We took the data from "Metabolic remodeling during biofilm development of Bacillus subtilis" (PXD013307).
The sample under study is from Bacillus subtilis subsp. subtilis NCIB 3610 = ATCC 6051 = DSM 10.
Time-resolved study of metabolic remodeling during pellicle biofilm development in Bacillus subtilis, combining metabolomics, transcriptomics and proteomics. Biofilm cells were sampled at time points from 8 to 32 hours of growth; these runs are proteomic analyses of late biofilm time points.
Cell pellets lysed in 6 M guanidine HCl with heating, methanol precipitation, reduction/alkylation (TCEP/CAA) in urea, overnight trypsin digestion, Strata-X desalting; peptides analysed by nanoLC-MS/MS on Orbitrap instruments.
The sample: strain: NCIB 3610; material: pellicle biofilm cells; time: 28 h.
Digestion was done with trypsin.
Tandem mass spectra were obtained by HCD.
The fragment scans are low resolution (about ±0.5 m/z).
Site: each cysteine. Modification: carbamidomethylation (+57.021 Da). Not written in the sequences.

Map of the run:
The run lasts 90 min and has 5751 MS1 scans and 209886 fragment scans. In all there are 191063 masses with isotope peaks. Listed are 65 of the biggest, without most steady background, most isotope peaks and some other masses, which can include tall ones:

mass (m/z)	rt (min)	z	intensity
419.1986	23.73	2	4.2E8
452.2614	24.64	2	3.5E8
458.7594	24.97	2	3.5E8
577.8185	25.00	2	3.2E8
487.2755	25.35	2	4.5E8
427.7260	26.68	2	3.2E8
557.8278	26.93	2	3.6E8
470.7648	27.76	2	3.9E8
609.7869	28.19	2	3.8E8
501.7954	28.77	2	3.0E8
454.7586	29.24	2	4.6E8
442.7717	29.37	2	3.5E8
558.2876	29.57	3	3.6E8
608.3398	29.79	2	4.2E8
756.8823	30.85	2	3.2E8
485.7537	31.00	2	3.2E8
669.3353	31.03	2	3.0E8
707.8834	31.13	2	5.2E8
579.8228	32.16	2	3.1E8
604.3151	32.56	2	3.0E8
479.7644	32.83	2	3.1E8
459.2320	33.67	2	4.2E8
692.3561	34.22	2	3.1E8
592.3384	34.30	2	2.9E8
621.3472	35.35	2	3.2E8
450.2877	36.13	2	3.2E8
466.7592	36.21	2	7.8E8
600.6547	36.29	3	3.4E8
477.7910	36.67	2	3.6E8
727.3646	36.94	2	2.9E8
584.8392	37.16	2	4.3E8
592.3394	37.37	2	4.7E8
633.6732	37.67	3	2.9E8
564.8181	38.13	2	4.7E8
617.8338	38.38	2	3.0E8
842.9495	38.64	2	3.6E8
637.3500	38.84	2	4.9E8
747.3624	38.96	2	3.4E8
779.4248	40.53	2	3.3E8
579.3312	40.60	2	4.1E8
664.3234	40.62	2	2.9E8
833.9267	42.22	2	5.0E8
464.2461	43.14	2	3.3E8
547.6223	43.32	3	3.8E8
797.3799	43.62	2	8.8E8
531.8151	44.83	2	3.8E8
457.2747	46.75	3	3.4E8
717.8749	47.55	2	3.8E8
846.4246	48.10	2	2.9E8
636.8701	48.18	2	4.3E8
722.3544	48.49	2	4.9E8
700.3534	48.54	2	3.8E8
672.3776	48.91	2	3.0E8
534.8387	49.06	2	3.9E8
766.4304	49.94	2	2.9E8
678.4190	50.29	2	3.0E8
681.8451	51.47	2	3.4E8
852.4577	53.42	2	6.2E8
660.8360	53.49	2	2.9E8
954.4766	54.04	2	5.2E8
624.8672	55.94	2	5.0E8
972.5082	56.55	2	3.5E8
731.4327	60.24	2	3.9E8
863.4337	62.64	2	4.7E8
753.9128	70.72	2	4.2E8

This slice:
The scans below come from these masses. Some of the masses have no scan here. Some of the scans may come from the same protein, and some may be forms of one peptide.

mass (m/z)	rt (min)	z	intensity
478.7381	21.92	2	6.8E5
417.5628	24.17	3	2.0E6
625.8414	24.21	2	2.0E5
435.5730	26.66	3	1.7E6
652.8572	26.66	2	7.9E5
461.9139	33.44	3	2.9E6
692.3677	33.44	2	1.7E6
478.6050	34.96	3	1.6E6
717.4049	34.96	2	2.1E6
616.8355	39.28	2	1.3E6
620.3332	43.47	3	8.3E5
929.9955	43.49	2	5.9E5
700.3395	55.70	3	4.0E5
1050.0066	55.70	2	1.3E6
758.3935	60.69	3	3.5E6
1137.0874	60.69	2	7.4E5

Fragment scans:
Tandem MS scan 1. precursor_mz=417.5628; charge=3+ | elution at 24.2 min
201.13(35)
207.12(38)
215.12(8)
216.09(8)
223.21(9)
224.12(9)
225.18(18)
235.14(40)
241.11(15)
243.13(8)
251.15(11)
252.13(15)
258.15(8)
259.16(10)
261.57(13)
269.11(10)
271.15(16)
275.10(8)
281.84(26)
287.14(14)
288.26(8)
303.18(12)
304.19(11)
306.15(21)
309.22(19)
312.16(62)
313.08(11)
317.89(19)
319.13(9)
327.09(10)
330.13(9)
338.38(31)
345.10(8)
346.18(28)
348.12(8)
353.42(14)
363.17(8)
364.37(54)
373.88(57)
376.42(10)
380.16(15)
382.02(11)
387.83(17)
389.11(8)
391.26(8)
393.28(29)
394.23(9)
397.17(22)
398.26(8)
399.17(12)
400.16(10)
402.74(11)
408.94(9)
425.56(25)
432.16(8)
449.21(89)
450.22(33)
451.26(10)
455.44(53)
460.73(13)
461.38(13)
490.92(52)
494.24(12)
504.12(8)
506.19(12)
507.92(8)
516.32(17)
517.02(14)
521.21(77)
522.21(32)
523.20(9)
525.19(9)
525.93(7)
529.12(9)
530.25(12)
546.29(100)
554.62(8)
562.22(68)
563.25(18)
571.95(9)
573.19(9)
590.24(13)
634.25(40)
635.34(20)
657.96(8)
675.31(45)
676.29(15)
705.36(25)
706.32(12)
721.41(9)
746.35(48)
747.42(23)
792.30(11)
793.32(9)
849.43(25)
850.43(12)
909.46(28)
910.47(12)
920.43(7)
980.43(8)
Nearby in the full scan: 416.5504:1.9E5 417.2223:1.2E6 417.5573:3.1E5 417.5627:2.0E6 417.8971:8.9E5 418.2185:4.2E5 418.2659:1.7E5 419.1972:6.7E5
Peptide matches:
1) AAQAYALLHHR (confidence 99%)
From: Uncharacterized protein YeaC (yeaC, P94474)
Annotation:
y3: 449.21
y4: 562.22
y2: 312.16
y6^2: 373.88
y7^2: 455.44
y8^2: 490.92
y6: 746.35
y5: 675.31
y3 isotope: 450.22
y5^2: 338.38
y7: 909.46
y6 isotope: 747.42
y4 isotope: 563.25
b3: 271.15
y5 isotope: 676.29
y10^2: 590.24
y7 isotope: 910.47
a3: 243.13
b7^2: 345.10
y3-NH3: 432.16
y8: 980.43
y9^2: 554.62

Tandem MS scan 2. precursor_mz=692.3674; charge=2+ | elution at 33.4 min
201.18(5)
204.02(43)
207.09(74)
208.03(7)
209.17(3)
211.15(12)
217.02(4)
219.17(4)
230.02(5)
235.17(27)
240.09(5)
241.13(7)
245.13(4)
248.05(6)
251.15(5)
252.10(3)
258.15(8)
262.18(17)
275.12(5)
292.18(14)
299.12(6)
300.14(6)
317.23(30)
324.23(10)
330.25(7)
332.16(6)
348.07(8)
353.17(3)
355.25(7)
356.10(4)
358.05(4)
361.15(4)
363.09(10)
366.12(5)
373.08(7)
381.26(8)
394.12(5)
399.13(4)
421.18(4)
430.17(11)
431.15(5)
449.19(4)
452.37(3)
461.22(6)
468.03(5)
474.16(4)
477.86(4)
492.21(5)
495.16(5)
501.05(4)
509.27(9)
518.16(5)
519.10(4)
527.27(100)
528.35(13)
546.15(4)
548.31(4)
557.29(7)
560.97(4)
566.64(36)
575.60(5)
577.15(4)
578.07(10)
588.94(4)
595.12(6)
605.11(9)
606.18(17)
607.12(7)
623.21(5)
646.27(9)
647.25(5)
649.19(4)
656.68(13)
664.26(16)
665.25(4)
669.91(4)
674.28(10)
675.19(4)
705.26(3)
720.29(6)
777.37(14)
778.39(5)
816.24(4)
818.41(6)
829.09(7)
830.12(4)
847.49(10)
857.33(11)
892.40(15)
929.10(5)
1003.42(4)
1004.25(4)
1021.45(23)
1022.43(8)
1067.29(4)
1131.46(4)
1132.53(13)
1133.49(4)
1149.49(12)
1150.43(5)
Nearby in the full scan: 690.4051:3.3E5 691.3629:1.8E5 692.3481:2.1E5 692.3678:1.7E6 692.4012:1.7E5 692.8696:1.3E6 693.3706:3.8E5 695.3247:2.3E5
Peptide matches:
1) AYQEDLHPLLGK (confidence 99%)
From: Uncharacterized protein YeaC (yeaC, P94474)
Annotation:
y5: 527.27
a2: 207.09
y2: 204.02
y3: 317.23
b2: 235.17
y9: 1021.45
y6: 664.26
y8: 892.40
y7: 777.37
y10-NH3: 1132.53
y11^2: 656.68
y5 isotope: 528.35
y10: 1149.49
b7: 857.33
y4: 430.17
b3: 363.09
y6-H2O: 646.27
y5-H2O: 509.27
y9 isotope: 1022.43
y3-NH3: 300.14
y3-H2O: 299.12
b6: 720.29
b4: 492.21
y10 isotope: 1150.43
y7 isotope: 778.39
y9-H2O: 1003.42
y10-NH3 isotope: 1133.49
b2-H2O: 217.02
y6 isotope: 665.25
b4-H2O: 474.16

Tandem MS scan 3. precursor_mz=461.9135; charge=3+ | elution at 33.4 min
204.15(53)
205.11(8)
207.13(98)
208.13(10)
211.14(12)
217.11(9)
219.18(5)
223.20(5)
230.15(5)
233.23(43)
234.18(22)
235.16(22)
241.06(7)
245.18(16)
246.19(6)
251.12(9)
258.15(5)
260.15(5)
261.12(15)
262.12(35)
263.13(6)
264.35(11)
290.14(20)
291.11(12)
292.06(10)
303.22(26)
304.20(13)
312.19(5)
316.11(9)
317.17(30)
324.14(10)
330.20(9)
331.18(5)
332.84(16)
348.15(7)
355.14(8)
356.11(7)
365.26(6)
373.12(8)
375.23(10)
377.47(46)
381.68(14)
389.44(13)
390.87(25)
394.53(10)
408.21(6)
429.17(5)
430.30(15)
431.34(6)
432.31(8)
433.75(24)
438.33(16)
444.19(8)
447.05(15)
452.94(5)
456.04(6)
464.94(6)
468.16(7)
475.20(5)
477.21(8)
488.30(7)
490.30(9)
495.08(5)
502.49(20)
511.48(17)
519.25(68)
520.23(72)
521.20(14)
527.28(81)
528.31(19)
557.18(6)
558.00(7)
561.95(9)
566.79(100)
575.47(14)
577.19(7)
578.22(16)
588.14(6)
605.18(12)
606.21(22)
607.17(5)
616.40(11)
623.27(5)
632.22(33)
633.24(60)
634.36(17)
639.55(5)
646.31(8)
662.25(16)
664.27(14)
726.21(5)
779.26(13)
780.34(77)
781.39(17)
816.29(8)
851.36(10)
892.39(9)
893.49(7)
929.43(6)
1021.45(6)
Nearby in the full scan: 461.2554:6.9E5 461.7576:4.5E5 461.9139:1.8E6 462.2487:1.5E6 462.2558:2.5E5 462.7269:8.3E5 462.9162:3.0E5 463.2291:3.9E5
Same neutral mass as scan 2, in a different charge state and at about the same time. The peaks in common include scan 2's y2, y3, y4, y5, y6, y8 and y9.
Peptide matches:
1) AYQEDLHPLLGK (confidence 99%)
From: Uncharacterized protein YeaC (yeaC, P94474)
Annotation:
a2: 207.13
y5: 527.28
y2: 204.15
y3: 317.17
y5 isotope: 528.31
y9^2: 511.48
y6^2: 332.84
y8^2: 447.05
y4: 430.30
y6: 664.27
y10^2: 575.47
y7^2: 389.44
y5^2: 264.35
y8: 892.39
b2-H2O: 217.11
y8 isotope: 893.49
y9: 1021.45
b4-NH3: 475.20
b7^2: 429.17

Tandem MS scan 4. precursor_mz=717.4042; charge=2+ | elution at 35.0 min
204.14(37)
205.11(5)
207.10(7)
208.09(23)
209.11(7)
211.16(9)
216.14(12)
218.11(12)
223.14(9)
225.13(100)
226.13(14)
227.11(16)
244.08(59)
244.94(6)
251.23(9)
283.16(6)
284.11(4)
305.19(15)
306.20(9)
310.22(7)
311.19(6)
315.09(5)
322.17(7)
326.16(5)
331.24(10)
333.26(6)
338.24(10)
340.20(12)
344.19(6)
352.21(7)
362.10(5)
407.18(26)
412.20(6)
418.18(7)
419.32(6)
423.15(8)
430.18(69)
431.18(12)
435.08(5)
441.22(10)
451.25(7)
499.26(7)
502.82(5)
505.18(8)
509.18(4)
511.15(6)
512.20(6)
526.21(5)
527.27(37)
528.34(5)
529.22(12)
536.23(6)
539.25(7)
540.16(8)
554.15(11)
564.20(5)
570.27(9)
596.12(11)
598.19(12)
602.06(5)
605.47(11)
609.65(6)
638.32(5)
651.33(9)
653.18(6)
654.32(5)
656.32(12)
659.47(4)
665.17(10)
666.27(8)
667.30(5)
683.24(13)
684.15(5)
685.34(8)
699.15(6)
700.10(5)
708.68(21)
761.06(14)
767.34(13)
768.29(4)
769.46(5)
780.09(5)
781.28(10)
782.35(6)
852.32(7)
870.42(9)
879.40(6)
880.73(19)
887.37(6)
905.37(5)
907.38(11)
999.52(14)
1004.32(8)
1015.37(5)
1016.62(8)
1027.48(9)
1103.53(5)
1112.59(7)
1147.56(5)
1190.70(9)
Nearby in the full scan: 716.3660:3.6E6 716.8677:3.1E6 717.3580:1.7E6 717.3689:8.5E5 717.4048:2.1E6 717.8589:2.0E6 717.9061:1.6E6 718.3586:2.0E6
Peptide matches:
1) SHPIETLEPVIAK (confidence 99%)
From: Uncharacterized protein YeaC (yeaC, P94474)
Annotation:
b2: 225.13
y4: 430.18
y5: 527.27
a4: 407.18
y9: 999.52
y4 isotope: 431.18
y2: 218.11
y6: 656.32
y11^2: 605.47
b8: 907.38
y3: 331.24
b6: 665.17
y8: 870.42
y10: 1112.59
b3: 322.17
b2-H2O: 207.10
a5: 536.23
a8: 879.40
y4-H2O: 412.20
b10: 1103.53
y7: 769.46
b5: 564.20
y6-H2O: 638.32
b4: 435.08
y5 isotope: 528.34

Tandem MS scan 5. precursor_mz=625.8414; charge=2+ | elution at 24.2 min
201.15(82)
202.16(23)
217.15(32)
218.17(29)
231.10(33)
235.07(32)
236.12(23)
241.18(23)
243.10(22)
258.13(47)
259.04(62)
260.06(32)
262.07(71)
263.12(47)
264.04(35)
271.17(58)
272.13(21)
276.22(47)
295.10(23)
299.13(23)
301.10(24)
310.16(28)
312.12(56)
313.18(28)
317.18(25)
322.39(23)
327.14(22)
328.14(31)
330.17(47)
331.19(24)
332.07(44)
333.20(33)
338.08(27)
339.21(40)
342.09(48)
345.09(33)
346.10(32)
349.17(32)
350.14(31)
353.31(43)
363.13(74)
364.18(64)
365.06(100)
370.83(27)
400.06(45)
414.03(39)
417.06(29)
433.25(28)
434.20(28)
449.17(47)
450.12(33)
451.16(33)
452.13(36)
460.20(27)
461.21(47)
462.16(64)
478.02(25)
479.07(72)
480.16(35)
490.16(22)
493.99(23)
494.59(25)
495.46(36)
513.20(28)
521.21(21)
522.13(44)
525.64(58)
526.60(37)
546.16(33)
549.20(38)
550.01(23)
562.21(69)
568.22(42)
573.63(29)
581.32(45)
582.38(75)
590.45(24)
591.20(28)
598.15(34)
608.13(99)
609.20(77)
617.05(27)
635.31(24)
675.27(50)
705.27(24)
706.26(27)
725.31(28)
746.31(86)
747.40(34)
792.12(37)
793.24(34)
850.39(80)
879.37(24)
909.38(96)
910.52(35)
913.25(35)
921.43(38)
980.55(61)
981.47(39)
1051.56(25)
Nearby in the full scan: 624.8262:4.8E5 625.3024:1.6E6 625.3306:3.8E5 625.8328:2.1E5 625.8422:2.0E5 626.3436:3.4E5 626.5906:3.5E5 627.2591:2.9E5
The same neutral mass as scan 1, in a different charge state and at about the same time. Shared peaks include scan 1's y3, y4, y5, y5^2, y6, y7, y8 and y10^2.
Peptide matches:
1) AAQAYALLHHR (confidence 99%)
From: Uncharacterized protein YeaC (yeaC, P94474)
Annotation:
y7: 909.38
y6: 746.31
y4: 562.21
y8: 980.55
b3: 271.17
y2: 312.12
y5: 675.27
b4: 342.09
y3: 449.17
y8 isotope: 981.47
y7 isotope: 910.52
y6 isotope: 747.40
precursor-H2O^2: 617.05
y5^2: 338.08
y10^2: 590.45
y2-NH3: 295.10
a3: 243.10

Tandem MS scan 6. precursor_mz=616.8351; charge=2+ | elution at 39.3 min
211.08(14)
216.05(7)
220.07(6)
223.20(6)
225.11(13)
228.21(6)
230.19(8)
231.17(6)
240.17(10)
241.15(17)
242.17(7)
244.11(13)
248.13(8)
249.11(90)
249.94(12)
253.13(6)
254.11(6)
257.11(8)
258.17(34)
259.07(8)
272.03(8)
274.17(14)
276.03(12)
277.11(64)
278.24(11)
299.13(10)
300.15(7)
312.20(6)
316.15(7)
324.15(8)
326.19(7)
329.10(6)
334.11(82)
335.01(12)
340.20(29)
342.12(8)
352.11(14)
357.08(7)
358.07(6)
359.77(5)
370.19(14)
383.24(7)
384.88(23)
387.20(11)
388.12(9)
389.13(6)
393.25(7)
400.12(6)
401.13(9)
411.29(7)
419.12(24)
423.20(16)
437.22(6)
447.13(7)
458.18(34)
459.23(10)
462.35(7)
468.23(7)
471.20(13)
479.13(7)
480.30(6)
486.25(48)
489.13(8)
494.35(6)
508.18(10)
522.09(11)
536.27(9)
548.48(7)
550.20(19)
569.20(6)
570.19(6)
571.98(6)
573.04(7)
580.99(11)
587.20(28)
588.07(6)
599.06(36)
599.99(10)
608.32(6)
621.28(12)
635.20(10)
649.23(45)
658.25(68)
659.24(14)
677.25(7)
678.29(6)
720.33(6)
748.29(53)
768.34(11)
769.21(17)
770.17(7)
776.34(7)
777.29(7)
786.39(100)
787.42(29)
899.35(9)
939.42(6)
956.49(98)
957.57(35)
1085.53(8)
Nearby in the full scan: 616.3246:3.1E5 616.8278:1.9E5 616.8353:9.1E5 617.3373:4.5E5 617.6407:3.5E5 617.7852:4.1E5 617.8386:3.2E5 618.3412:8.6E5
Peptide matches:
1) FEGIQAEAIVR (confidence 99%)
From: Uncharacterized protein YeaC (yeaC, P94474)
Annotation:
y7: 786.39
y9: 956.49
a2: 249.11
b3: 334.11
y6: 658.25
b2: 277.11
y9 isotope: 957.57
y4: 458.18
y7 isotope: 787.42
y5: 587.20
a4: 419.12
y2: 274.17
y3-NH3: 370.19
y6 isotope: 659.24
y3: 387.20
y7-H2O: 768.34
y4 isotope: 459.23
y8: 899.35
y2-NH3: 257.11
y10: 1085.53
b3-H2O: 316.15
b4: 447.13
y5 isotope: 588.07
y9-NH3: 939.42
y5-H2O: 569.20

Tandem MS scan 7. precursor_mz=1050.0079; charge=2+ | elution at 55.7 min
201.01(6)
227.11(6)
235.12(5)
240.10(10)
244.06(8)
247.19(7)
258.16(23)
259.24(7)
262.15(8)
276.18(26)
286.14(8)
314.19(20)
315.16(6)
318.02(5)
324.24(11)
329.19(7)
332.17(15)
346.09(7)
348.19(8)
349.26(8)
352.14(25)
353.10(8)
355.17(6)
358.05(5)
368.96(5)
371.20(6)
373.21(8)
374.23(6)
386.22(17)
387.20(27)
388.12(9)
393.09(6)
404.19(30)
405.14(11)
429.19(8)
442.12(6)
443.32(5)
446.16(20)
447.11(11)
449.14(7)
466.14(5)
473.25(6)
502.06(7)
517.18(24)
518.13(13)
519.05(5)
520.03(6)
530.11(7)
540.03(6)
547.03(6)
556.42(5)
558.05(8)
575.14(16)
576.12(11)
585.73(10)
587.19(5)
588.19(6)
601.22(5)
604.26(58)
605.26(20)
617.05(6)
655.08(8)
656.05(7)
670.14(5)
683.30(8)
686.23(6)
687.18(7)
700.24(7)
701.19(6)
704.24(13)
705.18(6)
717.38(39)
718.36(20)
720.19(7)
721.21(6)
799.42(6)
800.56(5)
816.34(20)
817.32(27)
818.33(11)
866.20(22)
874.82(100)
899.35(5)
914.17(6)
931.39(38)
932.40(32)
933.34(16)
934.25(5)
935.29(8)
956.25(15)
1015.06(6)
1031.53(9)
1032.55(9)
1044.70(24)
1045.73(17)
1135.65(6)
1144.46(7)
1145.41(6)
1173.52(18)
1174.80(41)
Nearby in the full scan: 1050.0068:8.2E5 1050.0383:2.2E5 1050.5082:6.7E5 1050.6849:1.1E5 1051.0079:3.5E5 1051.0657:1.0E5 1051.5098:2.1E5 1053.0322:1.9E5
Peptide matches:
1) MGYPSFNEELDVLSLQEK (confidence 99%)
From: Uncharacterized protein YeaC (yeaC, P94474)
Annotation:
y15^2: 874.82
y5: 604.26
y6: 717.38
y8: 931.39
y3: 404.19
y3-NH3: 387.20
y2: 276.18
b3: 352.14
y9: 1044.70
y4: 517.18
y2-H2O: 258.16
y7: 816.34
y5 isotope: 605.26
y6 isotope: 718.36
y10: 1173.52
y3-H2O: 386.22
y9 isotope: 1045.73
y16^2: 956.25
y3 isotope: 405.14
a3: 324.24
y3-NH3 isotope: 388.12
b3 isotope: 353.10
b6: 683.30
b4: 449.14
y7-NH3: 799.42

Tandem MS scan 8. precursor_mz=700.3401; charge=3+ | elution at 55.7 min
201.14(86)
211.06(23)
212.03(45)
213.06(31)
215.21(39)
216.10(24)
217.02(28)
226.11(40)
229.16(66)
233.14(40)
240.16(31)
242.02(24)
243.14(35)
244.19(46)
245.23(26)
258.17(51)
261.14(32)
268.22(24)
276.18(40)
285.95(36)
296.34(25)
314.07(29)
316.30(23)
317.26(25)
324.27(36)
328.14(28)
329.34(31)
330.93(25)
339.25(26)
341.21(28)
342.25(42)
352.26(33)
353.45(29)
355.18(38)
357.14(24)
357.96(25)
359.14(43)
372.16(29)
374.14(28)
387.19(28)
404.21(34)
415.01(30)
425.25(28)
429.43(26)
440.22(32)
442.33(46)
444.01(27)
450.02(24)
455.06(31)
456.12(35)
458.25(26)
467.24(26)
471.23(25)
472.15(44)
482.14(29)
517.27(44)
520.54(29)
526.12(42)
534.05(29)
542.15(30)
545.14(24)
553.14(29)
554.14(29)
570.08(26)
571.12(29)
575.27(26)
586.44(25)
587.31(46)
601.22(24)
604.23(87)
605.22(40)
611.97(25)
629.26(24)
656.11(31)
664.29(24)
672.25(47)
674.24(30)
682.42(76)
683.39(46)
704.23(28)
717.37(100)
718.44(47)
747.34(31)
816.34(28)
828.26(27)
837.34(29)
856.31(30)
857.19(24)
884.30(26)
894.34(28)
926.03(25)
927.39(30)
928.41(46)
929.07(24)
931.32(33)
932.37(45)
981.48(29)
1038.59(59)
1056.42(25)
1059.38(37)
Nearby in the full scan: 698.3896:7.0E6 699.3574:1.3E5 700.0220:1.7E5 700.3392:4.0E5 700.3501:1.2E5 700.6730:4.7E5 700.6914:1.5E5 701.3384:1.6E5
The same neutral mass as scan 7, at another charge and at about the same time. The peaks in common include scan 7's y2, y3, y4, y5, y6 and y7.
Peptide matches:
1) MGYPSFNEELDVLSLQEK (confidence 99%)
From: Uncharacterized protein YeaC (yeaC, P94474)
Annotation:
y6: 717.37
y5: 604.23
y6 isotope: 718.44
y10^2: 587.31
y4: 517.27
y5 isotope: 605.22
y2: 276.18
y3: 404.21
y3-NH3: 387.19
y7: 816.34

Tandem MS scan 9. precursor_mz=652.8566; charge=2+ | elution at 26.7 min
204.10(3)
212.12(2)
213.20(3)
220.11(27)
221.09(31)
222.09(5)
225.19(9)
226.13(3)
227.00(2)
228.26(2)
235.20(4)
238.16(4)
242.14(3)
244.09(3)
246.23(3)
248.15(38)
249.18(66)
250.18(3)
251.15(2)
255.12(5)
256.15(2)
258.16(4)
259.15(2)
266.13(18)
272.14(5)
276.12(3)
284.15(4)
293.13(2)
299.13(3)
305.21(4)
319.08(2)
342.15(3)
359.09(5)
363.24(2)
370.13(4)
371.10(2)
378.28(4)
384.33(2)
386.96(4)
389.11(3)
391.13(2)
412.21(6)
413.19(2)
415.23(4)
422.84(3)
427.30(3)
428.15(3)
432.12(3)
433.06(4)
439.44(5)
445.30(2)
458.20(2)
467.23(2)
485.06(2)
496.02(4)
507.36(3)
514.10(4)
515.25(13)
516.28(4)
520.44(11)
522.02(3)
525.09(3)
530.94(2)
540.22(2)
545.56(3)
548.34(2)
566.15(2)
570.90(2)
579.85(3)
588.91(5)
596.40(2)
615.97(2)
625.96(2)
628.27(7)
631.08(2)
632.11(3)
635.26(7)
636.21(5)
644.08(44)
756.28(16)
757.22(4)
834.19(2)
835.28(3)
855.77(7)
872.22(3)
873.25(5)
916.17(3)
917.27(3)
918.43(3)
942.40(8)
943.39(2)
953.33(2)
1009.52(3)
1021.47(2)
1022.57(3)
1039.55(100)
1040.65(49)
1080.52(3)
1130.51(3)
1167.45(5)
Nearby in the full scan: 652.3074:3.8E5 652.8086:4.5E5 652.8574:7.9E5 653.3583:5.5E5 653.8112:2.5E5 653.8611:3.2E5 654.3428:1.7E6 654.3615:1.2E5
Peptide matches:
1) QHPSVQLGVSPR (confidence 99%)
From: Uncharacterized protein YeaC (yeaC, P94474)
Annotation:
y10: 1039.55
b2-NH3: 249.18
y10 isotope: 1040.65
precursor-H2O^2: 644.08
b2-H2O: 248.15
b2: 266.13
y7: 756.28
y5: 515.25
y10^2: 520.44
y9: 942.40
y6: 628.27
y2: 272.14
y3: 359.09
y2-NH3: 255.12
b4-NH3: 433.06
y7 isotope: 757.22
y5 isotope: 516.28
a2: 238.16
y3-NH3: 342.15
b4-H2O: 432.12
y10-NH3: 1022.57
b11: 1130.51
y9 isotope: 943.39
y4: 458.20
b3: 363.24

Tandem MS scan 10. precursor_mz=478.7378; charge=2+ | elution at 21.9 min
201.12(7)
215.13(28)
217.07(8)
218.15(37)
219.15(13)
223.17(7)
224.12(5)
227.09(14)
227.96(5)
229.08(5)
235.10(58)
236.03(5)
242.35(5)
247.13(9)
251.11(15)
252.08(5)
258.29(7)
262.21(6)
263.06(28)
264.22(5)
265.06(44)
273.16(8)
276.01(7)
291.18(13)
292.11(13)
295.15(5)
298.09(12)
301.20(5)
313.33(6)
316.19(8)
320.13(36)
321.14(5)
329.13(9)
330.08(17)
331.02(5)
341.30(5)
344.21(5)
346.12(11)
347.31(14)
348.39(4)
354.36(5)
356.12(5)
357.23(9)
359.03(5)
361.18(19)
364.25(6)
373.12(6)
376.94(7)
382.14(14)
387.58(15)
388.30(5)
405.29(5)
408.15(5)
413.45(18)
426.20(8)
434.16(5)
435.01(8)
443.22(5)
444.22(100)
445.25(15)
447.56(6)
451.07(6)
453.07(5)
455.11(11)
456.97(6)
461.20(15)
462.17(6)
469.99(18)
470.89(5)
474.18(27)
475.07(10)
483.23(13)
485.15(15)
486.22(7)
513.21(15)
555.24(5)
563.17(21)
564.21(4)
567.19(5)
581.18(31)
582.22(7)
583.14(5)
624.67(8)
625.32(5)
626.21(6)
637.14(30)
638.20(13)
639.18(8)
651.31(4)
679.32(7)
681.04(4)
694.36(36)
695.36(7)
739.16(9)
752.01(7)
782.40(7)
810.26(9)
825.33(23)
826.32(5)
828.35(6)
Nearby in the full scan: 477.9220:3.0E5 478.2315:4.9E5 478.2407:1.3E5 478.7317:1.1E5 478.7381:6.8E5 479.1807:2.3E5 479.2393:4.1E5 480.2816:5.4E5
Peptide matches:
1) MMLHPEAK (confidence 99%)
From: Uncharacterized protein YeaC (yeaC, P94474)
Annotation:
y4: 444.22
a2: 235.10
y2: 218.15
y6: 694.36
y5: 581.18
b2: 263.06
y7: 825.33
precursor-H2O^2: 469.99
b4: 513.21
y4 isotope: 445.25
y3: 347.31
y5^2: 291.18
b6: 739.16
y3-H2O: 329.13
b7: 810.26
y4-H2O: 426.20
y6 isotope: 695.36
y2-NH3: 201.12
y7 isotope: 826.32

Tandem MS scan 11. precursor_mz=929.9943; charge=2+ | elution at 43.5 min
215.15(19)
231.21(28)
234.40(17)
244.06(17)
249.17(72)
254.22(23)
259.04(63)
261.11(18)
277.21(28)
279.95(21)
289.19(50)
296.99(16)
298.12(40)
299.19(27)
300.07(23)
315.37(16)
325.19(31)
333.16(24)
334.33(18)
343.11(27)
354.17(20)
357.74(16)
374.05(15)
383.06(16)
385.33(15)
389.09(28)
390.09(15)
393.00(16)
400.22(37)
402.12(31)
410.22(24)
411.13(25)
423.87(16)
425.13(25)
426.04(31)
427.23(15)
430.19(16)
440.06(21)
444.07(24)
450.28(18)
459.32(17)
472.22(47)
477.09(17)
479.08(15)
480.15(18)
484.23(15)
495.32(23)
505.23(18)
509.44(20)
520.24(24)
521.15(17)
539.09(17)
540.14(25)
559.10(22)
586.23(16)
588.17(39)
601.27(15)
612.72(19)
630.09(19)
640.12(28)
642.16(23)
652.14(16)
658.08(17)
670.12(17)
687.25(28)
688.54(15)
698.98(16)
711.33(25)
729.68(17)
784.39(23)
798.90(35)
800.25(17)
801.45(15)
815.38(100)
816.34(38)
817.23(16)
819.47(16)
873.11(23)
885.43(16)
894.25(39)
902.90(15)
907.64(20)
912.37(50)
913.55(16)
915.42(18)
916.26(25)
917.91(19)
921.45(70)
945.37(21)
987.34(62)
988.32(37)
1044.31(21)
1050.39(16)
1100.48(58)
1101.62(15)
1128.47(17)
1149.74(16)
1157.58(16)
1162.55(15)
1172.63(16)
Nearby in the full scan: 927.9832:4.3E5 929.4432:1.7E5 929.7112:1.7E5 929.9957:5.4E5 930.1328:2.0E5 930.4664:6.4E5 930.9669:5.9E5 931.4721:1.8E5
Peptide matches:
1) EFGKPVTIGDQVWIGGR (confidence 99%)
From: Probable maltose O-acetyltransferase (maa, P37515)
Annotation:
y7: 815.38
a2: 249.17
b2-H2O: 259.04
y9: 987.34
y10: 1100.48
y3: 289.19
y5: 588.17
y7 isotope: 816.34
y9 isotope: 988.32
y4: 402.12
y6: 687.25
b2: 277.21
b6-H2O: 640.12
b4-H2O: 444.07
b5: 559.10
b10: 1044.31
b6: 658.08
b11: 1172.63
y10 isotope: 1101.62

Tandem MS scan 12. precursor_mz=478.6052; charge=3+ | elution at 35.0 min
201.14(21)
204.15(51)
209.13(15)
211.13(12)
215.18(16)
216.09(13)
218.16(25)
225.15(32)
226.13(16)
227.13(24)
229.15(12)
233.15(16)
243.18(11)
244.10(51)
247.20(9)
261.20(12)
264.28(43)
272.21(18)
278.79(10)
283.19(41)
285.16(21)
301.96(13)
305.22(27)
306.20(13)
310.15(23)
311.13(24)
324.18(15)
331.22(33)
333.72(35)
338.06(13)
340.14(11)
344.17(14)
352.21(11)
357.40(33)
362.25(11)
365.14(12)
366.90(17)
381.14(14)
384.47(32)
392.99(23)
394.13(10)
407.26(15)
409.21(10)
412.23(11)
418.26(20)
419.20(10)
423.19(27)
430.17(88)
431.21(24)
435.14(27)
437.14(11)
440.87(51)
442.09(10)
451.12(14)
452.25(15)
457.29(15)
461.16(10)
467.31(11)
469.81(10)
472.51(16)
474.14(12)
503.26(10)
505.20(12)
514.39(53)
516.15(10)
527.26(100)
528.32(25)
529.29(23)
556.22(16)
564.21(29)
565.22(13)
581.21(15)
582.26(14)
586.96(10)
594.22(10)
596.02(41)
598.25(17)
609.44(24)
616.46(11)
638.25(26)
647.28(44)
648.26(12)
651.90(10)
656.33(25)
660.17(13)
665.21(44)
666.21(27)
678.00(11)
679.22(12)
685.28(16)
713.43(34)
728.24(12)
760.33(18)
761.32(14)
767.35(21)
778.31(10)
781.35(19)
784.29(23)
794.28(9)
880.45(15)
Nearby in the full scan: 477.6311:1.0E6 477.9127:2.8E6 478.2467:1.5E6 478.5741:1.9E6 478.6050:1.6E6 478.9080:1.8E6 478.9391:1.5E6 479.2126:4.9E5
Same neutral mass as scan 4, at another charge and at about the same time. Shared peaks include scan 4's b2, b4, b5, b6, y3, y4, y5 and y6.
Peptide matches:
1) SHPIETLEPVIAK (confidence 99%)
From: Uncharacterized protein YeaC (yeaC, P94474)
Annotation:
y5: 527.26
y4: 430.17
b6: 665.21
y5^2: 264.28
y3: 331.22
b2: 225.15
b5: 564.21
b4: 435.14
y5 isotope: 528.32
y2 or b4^2: 218.16
y6: 656.33
y4 isotope: 431.21
b5 isotope: 565.22
y4-H2O: 412.23
b7: 778.31

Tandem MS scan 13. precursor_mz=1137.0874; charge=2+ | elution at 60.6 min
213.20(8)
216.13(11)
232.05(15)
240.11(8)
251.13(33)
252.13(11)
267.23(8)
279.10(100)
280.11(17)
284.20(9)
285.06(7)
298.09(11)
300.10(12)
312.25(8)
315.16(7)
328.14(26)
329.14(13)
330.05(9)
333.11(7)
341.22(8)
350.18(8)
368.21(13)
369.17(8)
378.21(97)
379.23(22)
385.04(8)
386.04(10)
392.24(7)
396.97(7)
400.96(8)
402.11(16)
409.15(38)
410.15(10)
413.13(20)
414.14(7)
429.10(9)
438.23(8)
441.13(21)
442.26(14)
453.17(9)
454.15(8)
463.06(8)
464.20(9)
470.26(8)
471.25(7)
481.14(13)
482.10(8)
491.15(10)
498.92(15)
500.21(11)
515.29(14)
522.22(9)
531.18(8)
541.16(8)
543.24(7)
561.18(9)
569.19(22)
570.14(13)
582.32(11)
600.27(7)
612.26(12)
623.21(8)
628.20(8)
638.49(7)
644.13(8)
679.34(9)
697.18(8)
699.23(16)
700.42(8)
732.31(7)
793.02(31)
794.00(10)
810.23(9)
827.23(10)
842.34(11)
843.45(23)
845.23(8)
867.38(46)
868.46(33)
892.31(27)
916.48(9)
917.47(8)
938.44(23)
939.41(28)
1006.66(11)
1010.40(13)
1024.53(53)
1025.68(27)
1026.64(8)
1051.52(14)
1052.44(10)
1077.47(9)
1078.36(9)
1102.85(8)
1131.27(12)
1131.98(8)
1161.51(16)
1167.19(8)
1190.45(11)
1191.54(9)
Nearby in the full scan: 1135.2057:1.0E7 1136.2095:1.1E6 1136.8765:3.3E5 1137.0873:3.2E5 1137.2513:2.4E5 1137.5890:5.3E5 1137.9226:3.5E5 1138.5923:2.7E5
Peptide matches:
1) DYVIPDDIQYLAPFTLPHR (confidence 99%)
From: Uncharacterized protein YeaC (yeaC, P94474)
Annotation:
b2: 279.10
b3: 378.21
y7: 867.38
y3: 409.15
y7 isotope: 868.46
a2: 251.13
y8: 938.44
y14^2: 843.45
b3 isotope: 379.23
y9: 1051.52
b4: 491.15
y3 isotope: 410.15
y9 isotope: 1052.44
y4: 522.22
y2: 312.25
y5: 623.21
a3: 350.18
y3-NH3: 392.24

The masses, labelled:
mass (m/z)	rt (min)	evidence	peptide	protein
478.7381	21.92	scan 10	MMLHPEAK	yeaC
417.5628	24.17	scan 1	AAQAYALLHHR	yeaC
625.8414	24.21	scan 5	AAQAYALLHHR	yeaC
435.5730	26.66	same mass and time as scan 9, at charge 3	QHPSVQLGVSPR	yeaC
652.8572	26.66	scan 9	QHPSVQLGVSPR	yeaC
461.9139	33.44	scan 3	AYQEDLHPLLGK	yeaC
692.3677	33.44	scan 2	AYQEDLHPLLGK	yeaC
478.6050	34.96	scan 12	SHPIETLEPVIAK	yeaC
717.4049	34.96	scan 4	SHPIETLEPVIAK	yeaC
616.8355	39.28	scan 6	FEGIQAEAIVR	yeaC
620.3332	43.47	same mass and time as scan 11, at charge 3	EFGKPVTIGDQVWIGGR	maa
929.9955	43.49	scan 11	EFGKPVTIGDQVWIGGR	maa
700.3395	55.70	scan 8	MGYPSFNEELDVLSLQEK	yeaC
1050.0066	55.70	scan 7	MGYPSFNEELDVLSLQEK	yeaC
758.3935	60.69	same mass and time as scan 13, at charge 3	DYVIPDDIQYLAPFTLPHR	yeaC
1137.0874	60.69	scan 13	DYVIPDDIQYLAPFTLPHR	yeaC

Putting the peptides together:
- Scans 1, 2, 3, 4, 5, 6, 7, 8, 9, 10, 12 and 13: 8 peptides of Uncharacterized protein YeaC (yeaC, P94474). These scans cover residues 2-13, 175-205, 237-248 and 256-304 of its 320 residues.